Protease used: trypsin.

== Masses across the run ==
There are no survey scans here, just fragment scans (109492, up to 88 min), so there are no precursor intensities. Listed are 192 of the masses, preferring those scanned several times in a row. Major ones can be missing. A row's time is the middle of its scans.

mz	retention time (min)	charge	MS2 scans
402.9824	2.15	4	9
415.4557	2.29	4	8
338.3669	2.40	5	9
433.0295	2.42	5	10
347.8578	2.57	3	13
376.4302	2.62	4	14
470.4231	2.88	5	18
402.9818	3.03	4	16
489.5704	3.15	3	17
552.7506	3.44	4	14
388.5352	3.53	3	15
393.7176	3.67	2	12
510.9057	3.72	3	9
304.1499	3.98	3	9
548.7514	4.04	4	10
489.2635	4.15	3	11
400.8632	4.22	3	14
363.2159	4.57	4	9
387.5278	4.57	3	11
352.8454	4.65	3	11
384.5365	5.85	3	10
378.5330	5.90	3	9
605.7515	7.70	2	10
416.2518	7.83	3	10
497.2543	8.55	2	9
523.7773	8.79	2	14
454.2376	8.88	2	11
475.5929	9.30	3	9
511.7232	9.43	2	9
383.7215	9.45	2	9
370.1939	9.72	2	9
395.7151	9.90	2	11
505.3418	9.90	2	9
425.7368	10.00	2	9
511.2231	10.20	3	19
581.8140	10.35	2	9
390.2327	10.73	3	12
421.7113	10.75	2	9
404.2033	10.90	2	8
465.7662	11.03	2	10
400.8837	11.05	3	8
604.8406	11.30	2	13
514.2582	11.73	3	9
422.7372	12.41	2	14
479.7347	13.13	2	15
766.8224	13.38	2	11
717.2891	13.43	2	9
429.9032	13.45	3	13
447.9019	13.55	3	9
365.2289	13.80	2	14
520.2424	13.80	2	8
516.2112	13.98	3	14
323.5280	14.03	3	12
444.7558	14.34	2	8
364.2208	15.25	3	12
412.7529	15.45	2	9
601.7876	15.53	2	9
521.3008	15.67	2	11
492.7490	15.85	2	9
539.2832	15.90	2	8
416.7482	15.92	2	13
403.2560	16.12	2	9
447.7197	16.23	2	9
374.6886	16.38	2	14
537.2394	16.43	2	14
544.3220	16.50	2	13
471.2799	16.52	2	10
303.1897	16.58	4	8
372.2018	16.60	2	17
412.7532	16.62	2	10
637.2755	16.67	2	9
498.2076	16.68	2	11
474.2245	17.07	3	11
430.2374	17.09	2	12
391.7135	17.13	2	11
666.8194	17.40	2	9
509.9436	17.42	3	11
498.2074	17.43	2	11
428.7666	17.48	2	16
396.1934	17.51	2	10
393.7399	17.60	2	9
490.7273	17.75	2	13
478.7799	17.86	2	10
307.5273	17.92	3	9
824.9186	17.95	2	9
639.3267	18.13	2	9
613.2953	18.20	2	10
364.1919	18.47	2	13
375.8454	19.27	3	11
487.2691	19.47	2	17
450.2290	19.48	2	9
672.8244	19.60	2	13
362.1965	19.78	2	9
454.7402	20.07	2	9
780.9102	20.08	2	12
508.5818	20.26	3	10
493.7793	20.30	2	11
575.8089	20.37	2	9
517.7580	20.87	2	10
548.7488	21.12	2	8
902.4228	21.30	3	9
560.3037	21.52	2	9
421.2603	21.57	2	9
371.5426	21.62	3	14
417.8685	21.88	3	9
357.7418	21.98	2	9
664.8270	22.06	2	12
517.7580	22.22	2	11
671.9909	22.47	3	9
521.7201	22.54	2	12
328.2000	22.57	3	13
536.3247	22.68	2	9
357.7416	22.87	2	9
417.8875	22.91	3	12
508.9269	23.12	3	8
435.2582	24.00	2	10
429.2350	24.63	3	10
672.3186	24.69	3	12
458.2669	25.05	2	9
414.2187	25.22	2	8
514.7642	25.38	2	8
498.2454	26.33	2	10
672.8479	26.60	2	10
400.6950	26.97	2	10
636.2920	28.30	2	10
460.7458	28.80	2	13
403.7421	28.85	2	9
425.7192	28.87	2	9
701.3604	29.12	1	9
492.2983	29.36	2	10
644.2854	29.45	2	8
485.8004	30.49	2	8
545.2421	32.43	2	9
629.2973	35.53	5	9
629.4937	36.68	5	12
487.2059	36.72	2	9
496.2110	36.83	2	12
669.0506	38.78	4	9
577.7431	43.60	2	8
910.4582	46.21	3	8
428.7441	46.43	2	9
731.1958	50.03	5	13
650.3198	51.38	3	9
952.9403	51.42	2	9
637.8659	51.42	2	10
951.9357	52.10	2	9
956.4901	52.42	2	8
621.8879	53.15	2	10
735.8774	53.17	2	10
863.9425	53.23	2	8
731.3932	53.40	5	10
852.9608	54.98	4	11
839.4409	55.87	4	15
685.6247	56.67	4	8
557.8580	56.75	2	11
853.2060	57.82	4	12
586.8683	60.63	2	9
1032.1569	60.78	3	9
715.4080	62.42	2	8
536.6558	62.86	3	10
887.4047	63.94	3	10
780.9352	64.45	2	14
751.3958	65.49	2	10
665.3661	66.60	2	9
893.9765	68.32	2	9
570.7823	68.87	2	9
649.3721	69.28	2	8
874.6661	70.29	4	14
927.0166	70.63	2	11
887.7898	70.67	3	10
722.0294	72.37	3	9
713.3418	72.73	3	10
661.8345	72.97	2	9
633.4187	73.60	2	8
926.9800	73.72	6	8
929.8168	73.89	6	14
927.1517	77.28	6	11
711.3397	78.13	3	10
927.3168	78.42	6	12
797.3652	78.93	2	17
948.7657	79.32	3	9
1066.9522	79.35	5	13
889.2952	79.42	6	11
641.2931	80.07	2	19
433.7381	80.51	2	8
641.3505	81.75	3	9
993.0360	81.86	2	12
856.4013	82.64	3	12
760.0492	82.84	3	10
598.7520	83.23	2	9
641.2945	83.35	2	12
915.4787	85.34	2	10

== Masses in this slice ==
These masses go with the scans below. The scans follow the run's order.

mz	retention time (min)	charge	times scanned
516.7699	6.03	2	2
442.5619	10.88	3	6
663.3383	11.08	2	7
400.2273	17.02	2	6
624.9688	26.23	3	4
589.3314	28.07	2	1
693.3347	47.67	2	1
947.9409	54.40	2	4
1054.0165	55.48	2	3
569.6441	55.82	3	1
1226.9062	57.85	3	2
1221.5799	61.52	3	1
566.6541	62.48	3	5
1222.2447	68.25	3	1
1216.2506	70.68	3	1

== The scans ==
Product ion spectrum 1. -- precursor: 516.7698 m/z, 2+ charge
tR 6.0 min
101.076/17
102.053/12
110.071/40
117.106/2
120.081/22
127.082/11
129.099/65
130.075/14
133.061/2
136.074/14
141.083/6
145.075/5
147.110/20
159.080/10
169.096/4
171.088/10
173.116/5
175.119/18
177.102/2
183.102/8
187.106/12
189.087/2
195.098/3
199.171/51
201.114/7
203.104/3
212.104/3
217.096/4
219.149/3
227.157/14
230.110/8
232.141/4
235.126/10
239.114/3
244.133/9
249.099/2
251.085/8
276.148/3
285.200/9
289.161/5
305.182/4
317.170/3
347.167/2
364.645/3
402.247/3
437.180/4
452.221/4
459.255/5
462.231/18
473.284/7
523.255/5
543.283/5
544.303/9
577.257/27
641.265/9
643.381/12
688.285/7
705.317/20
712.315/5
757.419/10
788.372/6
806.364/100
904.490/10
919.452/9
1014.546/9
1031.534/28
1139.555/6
Leading candidate: LITQDASER [secure, 99%]
Ions assigned:
y_1+ 175.119
y_4+ 462.231
y_5+ 577.257
y_6-NH3+ 688.285
y_6+ 705.317
y_7+ 806.364
y_8+ 919.452

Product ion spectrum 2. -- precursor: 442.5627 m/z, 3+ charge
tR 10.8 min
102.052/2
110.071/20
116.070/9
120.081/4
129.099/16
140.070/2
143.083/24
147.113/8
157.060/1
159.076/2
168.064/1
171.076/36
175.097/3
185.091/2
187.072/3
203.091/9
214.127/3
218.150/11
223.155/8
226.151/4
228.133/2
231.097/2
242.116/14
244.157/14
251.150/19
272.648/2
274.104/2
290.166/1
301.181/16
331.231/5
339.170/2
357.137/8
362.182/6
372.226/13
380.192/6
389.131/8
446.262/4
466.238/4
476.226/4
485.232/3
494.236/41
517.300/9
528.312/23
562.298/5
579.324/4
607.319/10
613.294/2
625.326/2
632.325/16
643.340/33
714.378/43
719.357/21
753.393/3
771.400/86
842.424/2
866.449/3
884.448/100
Leading candidate: HLENISDADIAK [secure, 99%]
Ions assigned:
immonium H 110.071
y_1+ 147.113
y_2+ 218.150
a_2+ 223.155
b_2+ 251.150
internal-SDA 274.104
y_3+ 331.231
b_6-NH3++ 339.170
b_3-H2O+ 362.182
b_3+ 380.192
internal-SDAD 389.131
y_4+ 446.262
a_4+ 466.238
b_4-H2O+ 476.226
b_4+ 494.236
y_5+ 517.300
a_5+ 579.324
b_5+ 607.319
y_6+ 632.325
y_7+ 719.357

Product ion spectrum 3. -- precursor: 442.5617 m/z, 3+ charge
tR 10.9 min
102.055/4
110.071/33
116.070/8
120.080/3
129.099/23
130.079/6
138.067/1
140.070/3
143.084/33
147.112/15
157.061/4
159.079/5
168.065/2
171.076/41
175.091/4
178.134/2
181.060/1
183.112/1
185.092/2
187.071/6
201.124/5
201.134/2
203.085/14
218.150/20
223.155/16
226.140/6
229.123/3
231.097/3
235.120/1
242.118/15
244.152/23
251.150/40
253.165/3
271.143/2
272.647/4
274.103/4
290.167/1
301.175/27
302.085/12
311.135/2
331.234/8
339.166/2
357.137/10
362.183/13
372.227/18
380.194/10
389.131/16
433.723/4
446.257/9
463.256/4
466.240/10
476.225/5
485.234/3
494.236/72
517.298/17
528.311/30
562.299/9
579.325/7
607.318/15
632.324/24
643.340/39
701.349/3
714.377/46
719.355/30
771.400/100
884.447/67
Same precursor as scan 2 and at about the same time. Recurring here: that scan's b_5+, y_1+, y_2+, y_3+, y_4+, y_5+, y_6+ and y_7+.
Leading candidate: HLENISDADIAK [secure, 99%]
Ions assigned:
immonium E 102.055
immonium H 110.071
y_1+ 147.112
y_2-NH3+ 201.124
y_2+ 218.150
a_2+ 223.155
b_2+ 251.150
internal-SDA 274.103
y_3+ 331.234
b_6-NH3++ 339.166
b_3-H2O+ 362.183
b_3+ 380.194
internal-SDAD 389.131
y_4+ 446.257
a_4+ 466.240
b_4-H2O+ 476.225
b_4+ 494.236
y_5+ 517.298
a_5+ 579.325
b_5+ 607.318
y_6+ 632.324
y_7-H2O+ 701.349
y_7+ 719.355

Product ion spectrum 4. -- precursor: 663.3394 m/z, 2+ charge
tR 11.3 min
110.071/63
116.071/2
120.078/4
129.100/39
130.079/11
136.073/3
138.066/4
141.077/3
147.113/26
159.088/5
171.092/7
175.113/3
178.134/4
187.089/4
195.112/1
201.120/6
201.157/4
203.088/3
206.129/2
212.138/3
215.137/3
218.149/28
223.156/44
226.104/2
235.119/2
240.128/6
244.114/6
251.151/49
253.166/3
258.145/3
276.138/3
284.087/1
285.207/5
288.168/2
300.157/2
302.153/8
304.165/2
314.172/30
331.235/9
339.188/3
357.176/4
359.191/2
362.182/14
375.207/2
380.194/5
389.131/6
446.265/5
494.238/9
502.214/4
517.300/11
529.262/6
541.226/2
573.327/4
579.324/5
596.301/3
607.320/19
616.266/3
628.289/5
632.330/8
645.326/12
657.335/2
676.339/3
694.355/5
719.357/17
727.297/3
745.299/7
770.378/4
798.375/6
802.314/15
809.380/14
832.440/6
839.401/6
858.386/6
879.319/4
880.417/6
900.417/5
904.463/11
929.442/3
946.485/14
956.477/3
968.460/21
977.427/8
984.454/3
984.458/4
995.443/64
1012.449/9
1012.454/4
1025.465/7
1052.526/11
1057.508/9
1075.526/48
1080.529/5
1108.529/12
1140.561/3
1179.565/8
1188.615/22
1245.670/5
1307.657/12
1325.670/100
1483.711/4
Same neutral mass as scan 3, at another charge and at about the same time. Shared peaks include that scan's b_5+, y_1+, y_2+, y_3+, y_4+, y_5+, y_6+ and y_7+.
Leading candidate: HLENISDADIAK [secure, 99%]
Ions assigned:
immonium H 110.071
y_1+ 147.113
y_2+ 218.149
a_2+ 223.156
b_2+ 251.151
internal-ADI 300.157
y_3+ 331.235
internal-LEN 357.176
b_3-H2O+ 362.182
b_3+ 380.194
internal-SDAD 389.131
y_4+ 446.265
b_4+ 494.238
y_5+ 517.300
y_10-H2O++ 529.262
a_5+ 579.324
b_5+ 607.320
y_6+ 632.330
b_6-H2O+ 676.339
b_6+ 694.355
y_7+ 719.357
b_7+ 809.380
y_8+ 832.440
b_8+ 880.417
y_9+ 946.485
b_9-H2O+ 977.427
b_9+ 995.443
y_10-H2O+ 1057.508
y_10+ 1075.526
a_10+ 1080.529
b_10+ 1108.529
b_11+ 1179.565
y_11+ 1188.615
prec+ 1325.670

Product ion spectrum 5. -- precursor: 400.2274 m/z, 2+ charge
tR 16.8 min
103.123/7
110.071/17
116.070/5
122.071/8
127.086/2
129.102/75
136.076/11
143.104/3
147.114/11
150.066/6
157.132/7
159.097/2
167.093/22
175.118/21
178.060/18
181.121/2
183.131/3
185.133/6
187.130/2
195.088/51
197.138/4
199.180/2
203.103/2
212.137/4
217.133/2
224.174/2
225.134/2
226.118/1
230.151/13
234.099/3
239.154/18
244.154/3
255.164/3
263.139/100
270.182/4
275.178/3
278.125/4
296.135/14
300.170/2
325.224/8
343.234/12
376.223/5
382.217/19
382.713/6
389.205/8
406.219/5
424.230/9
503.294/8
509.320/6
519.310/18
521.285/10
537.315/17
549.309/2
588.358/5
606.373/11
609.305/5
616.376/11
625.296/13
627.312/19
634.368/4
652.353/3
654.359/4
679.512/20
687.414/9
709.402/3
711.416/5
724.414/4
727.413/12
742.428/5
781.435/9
Leading candidate: GHTKIPF [secure, 98%]
Ions assigned:
immonium H 110.071
a_2+ 167.093
b_2+ 195.088
y_2+ 263.139
b_3-H2O+ 278.125
b_3+ 296.135
internal-TKI-H2O 325.224
internal-TKI 343.234
y_3+ 376.223
b_4-H2O+ 406.219
b_4+ 424.230
a_5+ 509.320
b_5-H2O+ 519.310
b_5+ 537.315
a_6+ 606.373
b_6+ 634.368
y_6-H2O+ 724.414
y_6+ 742.428

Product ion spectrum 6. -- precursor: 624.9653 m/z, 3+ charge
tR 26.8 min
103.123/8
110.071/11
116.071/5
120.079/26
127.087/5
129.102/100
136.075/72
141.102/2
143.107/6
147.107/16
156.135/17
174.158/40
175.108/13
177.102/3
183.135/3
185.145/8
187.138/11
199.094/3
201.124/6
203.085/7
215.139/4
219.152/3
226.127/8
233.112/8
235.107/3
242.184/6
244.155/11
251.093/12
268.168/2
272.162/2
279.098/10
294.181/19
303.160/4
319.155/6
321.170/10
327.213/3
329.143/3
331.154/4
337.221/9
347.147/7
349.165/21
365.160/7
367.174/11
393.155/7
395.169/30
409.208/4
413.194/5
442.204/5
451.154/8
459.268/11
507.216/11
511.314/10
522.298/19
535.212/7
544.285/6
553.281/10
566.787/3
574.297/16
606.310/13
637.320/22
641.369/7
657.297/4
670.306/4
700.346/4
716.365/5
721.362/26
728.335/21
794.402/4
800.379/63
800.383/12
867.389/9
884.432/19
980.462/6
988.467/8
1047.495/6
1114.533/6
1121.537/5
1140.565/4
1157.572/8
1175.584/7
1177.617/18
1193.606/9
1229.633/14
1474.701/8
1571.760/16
Leading candidate: YVHQEAPYYFDNGIR via the M+1 peak [secure, 99%]
Ions assigned:
immonium H 110.071
immonium F 120.079
immonium Y 136.075
y_3-H2O+ 327.213
internal-QEA 329.143
internal-HQE 395.169
b_7++ 413.194
y_4+ 459.268
y_5+ 574.297
b_5+ 657.297
a_6+ 700.346
y_6+ 721.362
b_6+ 728.335
y_7-NH3+ 867.389
y_7+ 884.432
b_8+ 988.467
y_8+ 1047.495

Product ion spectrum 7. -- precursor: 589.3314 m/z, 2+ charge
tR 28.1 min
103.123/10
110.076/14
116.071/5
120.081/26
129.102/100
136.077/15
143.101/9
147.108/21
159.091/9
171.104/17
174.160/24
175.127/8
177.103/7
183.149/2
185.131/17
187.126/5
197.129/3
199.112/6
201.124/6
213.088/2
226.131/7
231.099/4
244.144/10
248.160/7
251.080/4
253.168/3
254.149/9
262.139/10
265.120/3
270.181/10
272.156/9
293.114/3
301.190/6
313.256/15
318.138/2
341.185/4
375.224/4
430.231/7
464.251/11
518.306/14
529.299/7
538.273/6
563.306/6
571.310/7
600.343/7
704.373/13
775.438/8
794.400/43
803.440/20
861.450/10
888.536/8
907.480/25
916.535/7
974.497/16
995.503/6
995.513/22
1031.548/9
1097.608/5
Leading candidate: KVM[Oxidation]LSEVIDK [outside chance, 35%]
Ions assigned:
y_1-H2O+ 129.102
y_2+ 262.139
y_3+ 375.224
b_6+ 704.373
a_7+ 775.438
b_7+ 803.440
b_8+ 916.535
b_9+ 1031.548

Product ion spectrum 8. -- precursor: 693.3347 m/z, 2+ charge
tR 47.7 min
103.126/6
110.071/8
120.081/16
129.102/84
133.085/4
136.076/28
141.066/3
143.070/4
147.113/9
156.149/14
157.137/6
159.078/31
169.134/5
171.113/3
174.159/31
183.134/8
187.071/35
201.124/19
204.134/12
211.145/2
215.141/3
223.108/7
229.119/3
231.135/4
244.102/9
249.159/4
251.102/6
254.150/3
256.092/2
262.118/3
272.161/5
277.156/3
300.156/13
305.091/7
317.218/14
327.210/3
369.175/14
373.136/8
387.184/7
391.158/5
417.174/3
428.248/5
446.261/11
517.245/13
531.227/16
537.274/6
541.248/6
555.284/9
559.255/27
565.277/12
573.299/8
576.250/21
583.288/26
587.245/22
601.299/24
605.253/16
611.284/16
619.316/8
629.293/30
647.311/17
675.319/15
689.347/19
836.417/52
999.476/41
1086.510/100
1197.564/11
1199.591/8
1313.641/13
Leading candidate: DAISYFNEELGK [secure, 99%]
Ions assigned:
immonium F 120.081
y_1-H2O+ 129.102
immonium Y 136.076
y_1+ 147.113
a_2+ 159.078
internal-LG 171.113
b_2+ 187.071
internal-IS 201.124
y_2+ 204.134
internal-SY-CO 223.108
internal-SY 251.102
internal-FN 262.118
a_3+ 272.161
b_3+ 300.156
y_3+ 317.218
b_4-H2O+ 369.175
internal-NEE 373.136
b_4+ 387.184
internal-FNE 391.158
y_4-H2O+ 428.248
y_4+ 446.261
y_6+ 689.347
y_7+ 836.417
y_8+ 999.476
y_9+ 1086.510
y_10+ 1199.591

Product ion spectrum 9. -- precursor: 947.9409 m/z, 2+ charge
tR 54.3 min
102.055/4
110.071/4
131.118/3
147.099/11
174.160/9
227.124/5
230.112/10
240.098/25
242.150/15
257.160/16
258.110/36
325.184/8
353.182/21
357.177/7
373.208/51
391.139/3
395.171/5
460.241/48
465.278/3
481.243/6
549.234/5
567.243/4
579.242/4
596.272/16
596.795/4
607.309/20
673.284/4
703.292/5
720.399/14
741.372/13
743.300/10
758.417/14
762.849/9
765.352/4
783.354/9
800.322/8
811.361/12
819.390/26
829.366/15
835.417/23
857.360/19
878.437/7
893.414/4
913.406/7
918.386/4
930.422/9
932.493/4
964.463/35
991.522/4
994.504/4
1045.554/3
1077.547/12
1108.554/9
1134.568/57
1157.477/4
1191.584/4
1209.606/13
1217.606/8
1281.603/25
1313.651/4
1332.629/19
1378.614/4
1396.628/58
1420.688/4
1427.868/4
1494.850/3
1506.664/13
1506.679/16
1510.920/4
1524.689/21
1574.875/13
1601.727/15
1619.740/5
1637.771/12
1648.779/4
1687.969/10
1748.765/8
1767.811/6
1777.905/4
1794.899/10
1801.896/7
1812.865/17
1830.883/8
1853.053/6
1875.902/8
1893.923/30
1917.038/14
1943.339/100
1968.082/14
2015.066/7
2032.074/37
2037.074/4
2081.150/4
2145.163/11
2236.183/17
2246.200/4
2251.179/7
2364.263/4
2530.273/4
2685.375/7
Leading candidate: EQLQDM[Oxidation]GLEDLFSPEK [secure, 99%]
Ions assigned:
a_1+ 102.055
a_2+ 230.112
b_2-H2O+ 240.098
internal-QL 242.150
b_2+ 258.110
b_3-H2O+ 353.182
internal-LQD 357.177
y_3+ 373.208
y_4+ 460.241
b_4-H2O+ 481.243
b_5-H2O+ 596.272
y_5+ 607.309
y_6+ 720.399
b_6-H2O+ 743.300
y_13++ 762.849
b_7-H2O+ 800.322
y_14++ 819.390
y_7+ 835.417
b_8-H2O+ 913.406
y_8+ 964.463
y_9+ 1077.547
y_10+ 1134.568
b_10-H2O+ 1157.477
y_11-CH4SO+ 1217.606
y_11+ 1281.603
y_12-CH4SO+ 1332.629
y_12-H2O+ 1378.614
y_12+ 1396.628
y_13-H2O+ 1506.679
y_13+ 1524.689
b_14-H2O+ 1601.727
b_14+ 1619.740
y_14+ 1637.771
b_15+ 1748.765

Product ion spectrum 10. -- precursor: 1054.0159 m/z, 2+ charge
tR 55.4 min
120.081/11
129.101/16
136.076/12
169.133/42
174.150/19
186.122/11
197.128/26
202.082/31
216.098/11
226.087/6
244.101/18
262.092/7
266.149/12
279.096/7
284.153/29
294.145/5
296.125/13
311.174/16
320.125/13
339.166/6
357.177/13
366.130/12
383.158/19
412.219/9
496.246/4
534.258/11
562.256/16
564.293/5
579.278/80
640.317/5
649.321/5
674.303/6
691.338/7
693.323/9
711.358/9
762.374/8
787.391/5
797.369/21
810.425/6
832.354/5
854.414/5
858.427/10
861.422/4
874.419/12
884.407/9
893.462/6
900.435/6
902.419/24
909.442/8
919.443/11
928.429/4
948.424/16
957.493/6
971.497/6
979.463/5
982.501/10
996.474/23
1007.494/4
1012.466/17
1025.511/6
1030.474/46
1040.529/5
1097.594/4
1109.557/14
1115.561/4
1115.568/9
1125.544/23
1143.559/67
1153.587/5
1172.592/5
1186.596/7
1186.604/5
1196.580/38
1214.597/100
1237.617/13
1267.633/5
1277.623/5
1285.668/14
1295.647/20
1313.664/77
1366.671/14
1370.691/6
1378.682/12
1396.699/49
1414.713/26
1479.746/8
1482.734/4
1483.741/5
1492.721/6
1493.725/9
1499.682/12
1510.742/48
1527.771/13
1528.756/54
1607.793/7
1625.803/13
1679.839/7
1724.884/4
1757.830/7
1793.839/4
Leading candidate: ENLFFNHQLAVTNPVSNY [secure, 99%]
Ions assigned:
immonium F 120.081
immonium Y 136.076
internal-PV-CO 169.133
internal-PV 197.128
internal-SN 202.082
a_2+ 216.098
y_2-NH3+ 279.096
y_2+ 296.125
internal-NPV 311.174
b_3-H2O+ 339.166
b_3+ 357.177
y_3-NH3+ 366.130
y_3+ 383.158
internal-VTNP 412.219
y_5-NH3+ 562.256
y_5+ 579.278
y_6+ 693.323
a_7+ 874.419
b_7-H2O+ 884.407
b_7+ 902.419
b_8-H2O+ 1012.466
b_8+ 1030.474
a_9+ 1115.568
b_9-H2O+ 1125.544
b_9+ 1143.559
a_10+ 1186.604
b_10-H2O+ 1196.580
b_10+ 1214.597
a_11+ 1285.668
b_11-H2O+ 1295.647
b_11+ 1313.664
b_12-H2O+ 1396.699
b_12+ 1414.713
b_13-H2O+ 1510.742
b_13+ 1528.756
b_14-H2O+ 1607.793
b_14+ 1625.803
b_15+ 1724.884

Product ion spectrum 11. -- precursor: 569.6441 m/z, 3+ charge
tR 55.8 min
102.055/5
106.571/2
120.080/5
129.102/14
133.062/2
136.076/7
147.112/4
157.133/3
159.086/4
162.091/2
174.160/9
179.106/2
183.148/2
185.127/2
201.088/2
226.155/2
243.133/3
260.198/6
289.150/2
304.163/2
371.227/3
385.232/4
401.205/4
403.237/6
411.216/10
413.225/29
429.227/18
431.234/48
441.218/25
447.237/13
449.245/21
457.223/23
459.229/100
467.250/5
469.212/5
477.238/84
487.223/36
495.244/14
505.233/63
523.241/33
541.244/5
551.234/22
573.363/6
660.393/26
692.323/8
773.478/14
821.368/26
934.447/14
Leading candidate: KPTSYDEIISALELK [secure, 99%]
Ions assigned:
immonium E 102.055
y_1-H2O+ 129.102
immonium Y 136.076
y_1+ 147.112
b_2+ 226.155
y_2+ 260.198
b_5++ 289.150
y_3-H2O+ 371.227
y_5+ 573.363
y_6+ 660.393
b_6+ 692.323
y_7+ 773.478
b_7+ 821.368
b_8+ 934.447

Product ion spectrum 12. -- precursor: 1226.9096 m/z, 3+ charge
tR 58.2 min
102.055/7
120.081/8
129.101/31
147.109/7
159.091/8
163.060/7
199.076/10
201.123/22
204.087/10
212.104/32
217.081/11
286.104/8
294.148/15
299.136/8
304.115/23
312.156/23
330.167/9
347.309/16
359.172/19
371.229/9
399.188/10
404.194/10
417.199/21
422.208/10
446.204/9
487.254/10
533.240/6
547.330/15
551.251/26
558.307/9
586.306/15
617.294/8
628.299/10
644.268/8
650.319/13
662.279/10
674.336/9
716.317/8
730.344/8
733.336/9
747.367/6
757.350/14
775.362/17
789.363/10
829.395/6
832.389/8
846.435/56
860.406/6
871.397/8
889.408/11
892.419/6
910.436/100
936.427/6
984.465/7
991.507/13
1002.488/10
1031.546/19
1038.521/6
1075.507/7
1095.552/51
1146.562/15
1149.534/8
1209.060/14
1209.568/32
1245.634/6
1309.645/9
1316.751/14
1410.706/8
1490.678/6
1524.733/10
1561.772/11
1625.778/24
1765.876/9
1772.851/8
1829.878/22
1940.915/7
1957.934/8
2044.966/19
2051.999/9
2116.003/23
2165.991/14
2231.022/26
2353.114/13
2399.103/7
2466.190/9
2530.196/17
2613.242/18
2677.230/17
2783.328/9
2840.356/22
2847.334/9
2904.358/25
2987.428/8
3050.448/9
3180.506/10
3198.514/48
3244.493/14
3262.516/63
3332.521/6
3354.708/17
Leading candidate: ISESPNFGGIM[Oxidation]LWDASQGFTNTVDGKPYVEQM[Oxidation]K [secure, 99%]
Ions assigned:
immonium E 102.055
immonium F 120.081
y_1-H2O+ 129.101
immonium W 159.091
b_2+ 201.123
internal-PN 212.104
internal-SE 217.081
internal-SES-H2O 286.104
y_2+ 294.148
internal-SPN 299.136
internal-SES 304.115
b_3-H2O+ 312.156
b_3+ 330.167
internal-PNF 359.172
b_4-H2O+ 399.188
y_3-H2O+ 404.194
b_4+ 417.199
y_3+ 422.208
internal-SPNF 446.204
y_4-CH4SO+ 487.254
y_4-H2O+ 533.240
y_4+ 551.251
internal-PYVEQ 617.294
b_6+ 628.299
y_5+ 650.319
a_7+ 747.367
b_7-H2O+ 757.350
b_7+ 775.362
b_8+ 832.389
y_7-CH4SO+ 846.435
b_9-H2O+ 871.397
b_9+ 889.408
y_7-H2O+ 892.419
y_7+ 910.436
b_10+ 1002.488
y_9-CH4SO+ 1031.546
y_8+ 1038.521
y_9+ 1095.552
b_11+ 1149.534
y_21++ 1209.060
y_21++ iso1 1209.568
y_11+ 1309.645
y_12+ 1410.706
y_13+ 1524.733
y_14+ 1625.778
y_16-CH4SO+ 1765.876
y_15+ 1772.851
y_16+ 1829.878
y_17-NH3+ 1940.915
y_17+ 1957.934
y_18+ 2044.966
y_19-CH4SO+ 2051.999
y_19+ 2116.003
y_20+ 2231.022
y_21-CH4SO+ 2353.114
y_21-H2O+ 2399.103
y_22-CH4SO+ 2466.190
y_22+ 2530.196
y_23-CH4SO+ 2613.242
y_23+ 2677.230
y_25-CH4SO+ 2783.328
y_26-CH4SO+ 2840.356
y_25+ 2847.334
y_26+ 2904.358
y_27-CH4SO+ 2987.428
y_29-CH4SO+ 3198.514
y_29-H2O+ 3244.493
y_29+ 3262.516
y_30-NH3+ 3332.521

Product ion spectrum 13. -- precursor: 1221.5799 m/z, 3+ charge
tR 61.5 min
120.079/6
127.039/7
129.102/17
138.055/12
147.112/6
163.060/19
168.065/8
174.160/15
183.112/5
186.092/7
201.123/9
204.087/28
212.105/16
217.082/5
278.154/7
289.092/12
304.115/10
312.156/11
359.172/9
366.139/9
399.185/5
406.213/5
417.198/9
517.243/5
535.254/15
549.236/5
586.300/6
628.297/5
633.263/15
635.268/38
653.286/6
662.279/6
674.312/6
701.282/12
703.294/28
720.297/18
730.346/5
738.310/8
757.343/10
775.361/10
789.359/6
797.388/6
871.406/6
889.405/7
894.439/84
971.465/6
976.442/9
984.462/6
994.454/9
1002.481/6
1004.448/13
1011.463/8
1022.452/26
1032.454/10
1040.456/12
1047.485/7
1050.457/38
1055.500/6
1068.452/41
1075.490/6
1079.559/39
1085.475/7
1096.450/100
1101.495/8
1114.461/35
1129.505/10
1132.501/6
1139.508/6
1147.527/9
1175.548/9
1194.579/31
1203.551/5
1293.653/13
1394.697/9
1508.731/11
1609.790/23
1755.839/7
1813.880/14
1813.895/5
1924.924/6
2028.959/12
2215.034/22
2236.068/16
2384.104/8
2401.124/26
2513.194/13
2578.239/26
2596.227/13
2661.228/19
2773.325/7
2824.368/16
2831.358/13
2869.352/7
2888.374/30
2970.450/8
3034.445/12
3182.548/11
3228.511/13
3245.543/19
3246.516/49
Compared with scan 12, the neutral mass is about 15.99 Da lighter. Shared peaks include that scan's b_2+, b_4+, b_6+, b_7+, b_9+ and b_10+. Shifted by that mass: scan 12's y_2+ to 278.154, y_3+ to 406.213, y_4+ to 535.254, y_7+ to 894.439, y_9+ to 1079.559.
Leading candidate: ISESPNFGGIM[Oxidation]LWDASQGFTNTVDGKPYVEQMK [secure, 99%]
Ions assigned:
immonium F 120.079
y_1-H2O+ 129.102
y_1+ 147.112
b_2-H2O+ 183.112
b_2+ 201.123
y_2+ 278.154
internal-SES 304.115
b_3-H2O+ 312.156
internal-PNF 359.172
b_4-H2O+ 399.185
y_3+ 406.213
b_4+ 417.198
y_4-H2O+ 517.243
y_4+ 535.254
internal-PNFGGI 586.300
b_6+ 628.297
b_7-H2O+ 757.343
b_7+ 775.361
y_6+ 797.388
b_9+ 889.405
y_7+ 894.439
y_17++ 971.465
b_10+ 1002.481
y_9+ 1079.559
b_11-NH3+ 1132.501
y_10+ 1194.579
y_11+ 1293.653
y_12+ 1394.697
y_13+ 1508.731
y_14+ 1609.790
y_16+ 1813.880
y_17-NH3+ 1924.924
y_18+ 2028.959
y_20+ 2215.034
y_21-NH3+ 2384.104
y_21+ 2401.124
y_23+ 2661.228
y_26-CH4SO+ 2824.368
y_25+ 2831.358
y_26+ 2888.374
y_29-H2O+ 3228.511
y_29+ 3246.516

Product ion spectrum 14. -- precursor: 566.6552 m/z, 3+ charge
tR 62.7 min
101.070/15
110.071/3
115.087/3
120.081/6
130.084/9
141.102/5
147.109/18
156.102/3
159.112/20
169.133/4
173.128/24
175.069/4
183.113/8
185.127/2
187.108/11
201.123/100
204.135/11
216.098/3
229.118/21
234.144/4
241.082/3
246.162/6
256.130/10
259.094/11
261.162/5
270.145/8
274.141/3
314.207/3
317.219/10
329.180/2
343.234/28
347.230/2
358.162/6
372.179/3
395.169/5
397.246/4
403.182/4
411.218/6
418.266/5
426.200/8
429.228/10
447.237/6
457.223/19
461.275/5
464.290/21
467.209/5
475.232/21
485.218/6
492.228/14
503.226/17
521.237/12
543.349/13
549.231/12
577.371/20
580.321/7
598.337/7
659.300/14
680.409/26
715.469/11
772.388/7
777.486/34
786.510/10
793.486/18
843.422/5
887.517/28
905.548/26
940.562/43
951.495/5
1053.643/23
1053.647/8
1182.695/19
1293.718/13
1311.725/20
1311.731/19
Leading candidate: VTSVEEIFLHSLPVK [favoured, 65%] or ISSVEEIFLHSLPVK [outside chance, 25%]
Ions assigned (first sequence):
immonium H 110.071
immonium F 120.081
y_1-NH3+ 130.084
a_2+ 173.128
b_2-H2O+ 183.113
b_2+ 201.123
b_3-H2O+ 270.145
y_3+ 343.234
internal-VEE 358.162
internal-EEI 372.179
y_7++ 397.246
y_5+ 543.349
y_6+ 680.409
y_7+ 793.486
y_8+ 940.562
y_9+ 1053.647
y_10+ 1182.695
y_11-H2O+ 1293.718
y_11+ 1311.731

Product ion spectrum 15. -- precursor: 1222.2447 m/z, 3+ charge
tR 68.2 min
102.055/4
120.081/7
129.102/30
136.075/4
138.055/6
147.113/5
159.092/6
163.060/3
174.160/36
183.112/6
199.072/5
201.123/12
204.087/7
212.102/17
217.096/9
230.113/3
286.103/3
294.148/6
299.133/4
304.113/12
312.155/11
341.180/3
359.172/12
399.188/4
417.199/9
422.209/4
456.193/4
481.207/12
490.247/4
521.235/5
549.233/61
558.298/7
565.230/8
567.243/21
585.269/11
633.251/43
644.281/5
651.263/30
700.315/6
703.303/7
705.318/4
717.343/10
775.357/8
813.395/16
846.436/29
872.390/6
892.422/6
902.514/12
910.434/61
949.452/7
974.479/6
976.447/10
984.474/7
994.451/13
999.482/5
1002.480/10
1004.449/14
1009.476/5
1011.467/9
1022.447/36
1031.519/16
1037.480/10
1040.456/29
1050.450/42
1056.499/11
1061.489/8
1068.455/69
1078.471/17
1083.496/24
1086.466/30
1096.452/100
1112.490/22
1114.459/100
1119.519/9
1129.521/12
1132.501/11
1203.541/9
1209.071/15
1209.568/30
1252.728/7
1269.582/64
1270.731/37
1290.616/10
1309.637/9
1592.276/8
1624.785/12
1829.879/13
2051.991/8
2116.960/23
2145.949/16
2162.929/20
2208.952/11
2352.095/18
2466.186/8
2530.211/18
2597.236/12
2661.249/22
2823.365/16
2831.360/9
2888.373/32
Leading candidate: ISESPNFGGIMLWDASQGFTNTVDGKPYVEQM[Oxidation]K via the M+2 peak [probable, 90%]
Ions assigned:
immonium E 102.055
immonium F 120.081
y_1-H2O+ 129.102
immonium Y 136.075
y_1+ 147.113
immonium W 159.092
b_2-H2O+ 183.112
b_2+ 201.123
y_2+ 294.148
b_3-H2O+ 312.155
b_4-H2O+ 399.188
b_4+ 417.199
y_3+ 422.209
b_7+ 775.357
y_6+ 813.395
y_7-CH4SO+ 846.436
b_9-NH3+ 872.390
y_7-H2O+ 892.422
y_7+ 910.434
b_10-H2O+ 984.474
b_10+ 1002.480
y_21++ 1209.071
y_21++ iso1 1209.568
y_11+ 1309.637
y_16+ 1829.879
y_22-CH4SO+ 2466.186
y_22+ 2530.211
y_23-CH4SO+ 2597.236
y_23+ 2661.249
y_25+ 2831.360
y_26+ 2888.373

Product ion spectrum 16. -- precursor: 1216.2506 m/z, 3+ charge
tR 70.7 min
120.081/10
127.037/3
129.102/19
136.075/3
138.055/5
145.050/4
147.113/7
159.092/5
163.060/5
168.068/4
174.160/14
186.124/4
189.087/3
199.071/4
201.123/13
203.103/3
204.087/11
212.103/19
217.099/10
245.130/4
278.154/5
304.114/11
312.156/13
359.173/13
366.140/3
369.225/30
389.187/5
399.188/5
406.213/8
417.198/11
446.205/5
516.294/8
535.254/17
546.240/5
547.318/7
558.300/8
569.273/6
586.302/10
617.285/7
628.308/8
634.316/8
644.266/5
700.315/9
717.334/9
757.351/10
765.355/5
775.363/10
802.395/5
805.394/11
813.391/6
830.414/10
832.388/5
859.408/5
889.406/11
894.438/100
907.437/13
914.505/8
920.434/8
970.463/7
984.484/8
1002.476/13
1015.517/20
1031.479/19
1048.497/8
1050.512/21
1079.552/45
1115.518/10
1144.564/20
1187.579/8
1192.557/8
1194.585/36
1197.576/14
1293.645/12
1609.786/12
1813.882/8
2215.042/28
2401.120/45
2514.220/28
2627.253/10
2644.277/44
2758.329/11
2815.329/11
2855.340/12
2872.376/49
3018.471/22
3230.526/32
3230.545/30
Compared with scan 13, this peptide measures about 15.99 Da lighter. The peaks in common include scan 13's y_7+, y_9+, y_10+, y_11+, y_14+, y_16+, y_20+ and y_21+. Shifted by that mass: scan 13's y_25+ to 2815.329, y_26+ to 2872.376, y_29+ to 3230.526.
Leading candidate: ISESPNFGGIMLWDASQGFTNTVDGKPYVEQMK [secure, 99%]
Ions assigned:
immonium F 120.081
y_1-H2O+ 129.102
immonium Y 136.075
y_1+ 147.113
immonium W 159.092
internal-GK 186.124
b_2+ 201.123
internal-PN 212.103
internal-IM 245.130
y_2+ 278.154
internal-SES 304.114
b_3-H2O+ 312.156
internal-PNF 359.173
y_3-NH3+ 389.187
b_4-H2O+ 399.188
y_3+ 406.213
b_4+ 417.198
internal-SPNF 446.205
y_4+ 535.254
internal-MLWD 546.240
internal-PNFGGI 586.302
y_5+ 634.316
b_7-H2O+ 757.351
b_7+ 775.363
y_14++ 805.394
b_8+ 832.388
b_9+ 889.406
y_7+ 894.438
y_16++ 907.437
b_10-H2O+ 984.484
b_10+ 1002.476
y_19++ 1050.512
y_9+ 1079.552
b_11-H2O+ 1115.518
y_21-NH3++ 1192.557
y_10+ 1194.585
y_11+ 1293.645
y_14+ 1609.786
y_16+ 1813.882
y_20+ 2215.042
y_21+ 2401.120
y_22+ 2514.220
y_23-H2O+ 2627.253
y_24+ 2758.329
y_25+ 2815.329
y_26-NH3+ 2855.340
y_26+ 2872.376
y_29+ 3230.526

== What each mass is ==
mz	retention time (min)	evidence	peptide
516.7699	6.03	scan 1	LITQDASER
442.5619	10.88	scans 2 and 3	HLENISDADIAK
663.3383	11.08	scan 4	HLENISDADIAK
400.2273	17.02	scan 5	GHTKIPF
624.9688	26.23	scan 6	YVHQEAPYYFDNGIR via the M+1 peak
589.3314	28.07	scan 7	KVM[Oxidation]LSEVIDK (only a guess)
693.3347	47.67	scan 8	DAISYFNEELGK
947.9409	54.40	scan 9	EQLQDM[Oxidation]GLEDLFSPEK
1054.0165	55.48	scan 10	ENLFFNHQLAVTNPVSNY
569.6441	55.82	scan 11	KPTSYDEIISALELK
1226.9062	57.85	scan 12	ISESPNFGGIM[Oxidation]LWDASQGFTNTVDGKPYVEQM[Oxidation]K
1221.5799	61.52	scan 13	ISESPNFGGIM[Oxidation]LWDASQGFTNTVDGKPYVEQMK
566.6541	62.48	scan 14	VTSVEEIFLHSLPVK (uncertain)
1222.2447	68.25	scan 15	ISESPNFGGIMLWDASQGFTNTVDGKPYVEQM[Oxidation]K via the M+2 peak
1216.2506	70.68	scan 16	ISESPNFGGIMLWDASQGFTNTVDGKPYVEQMK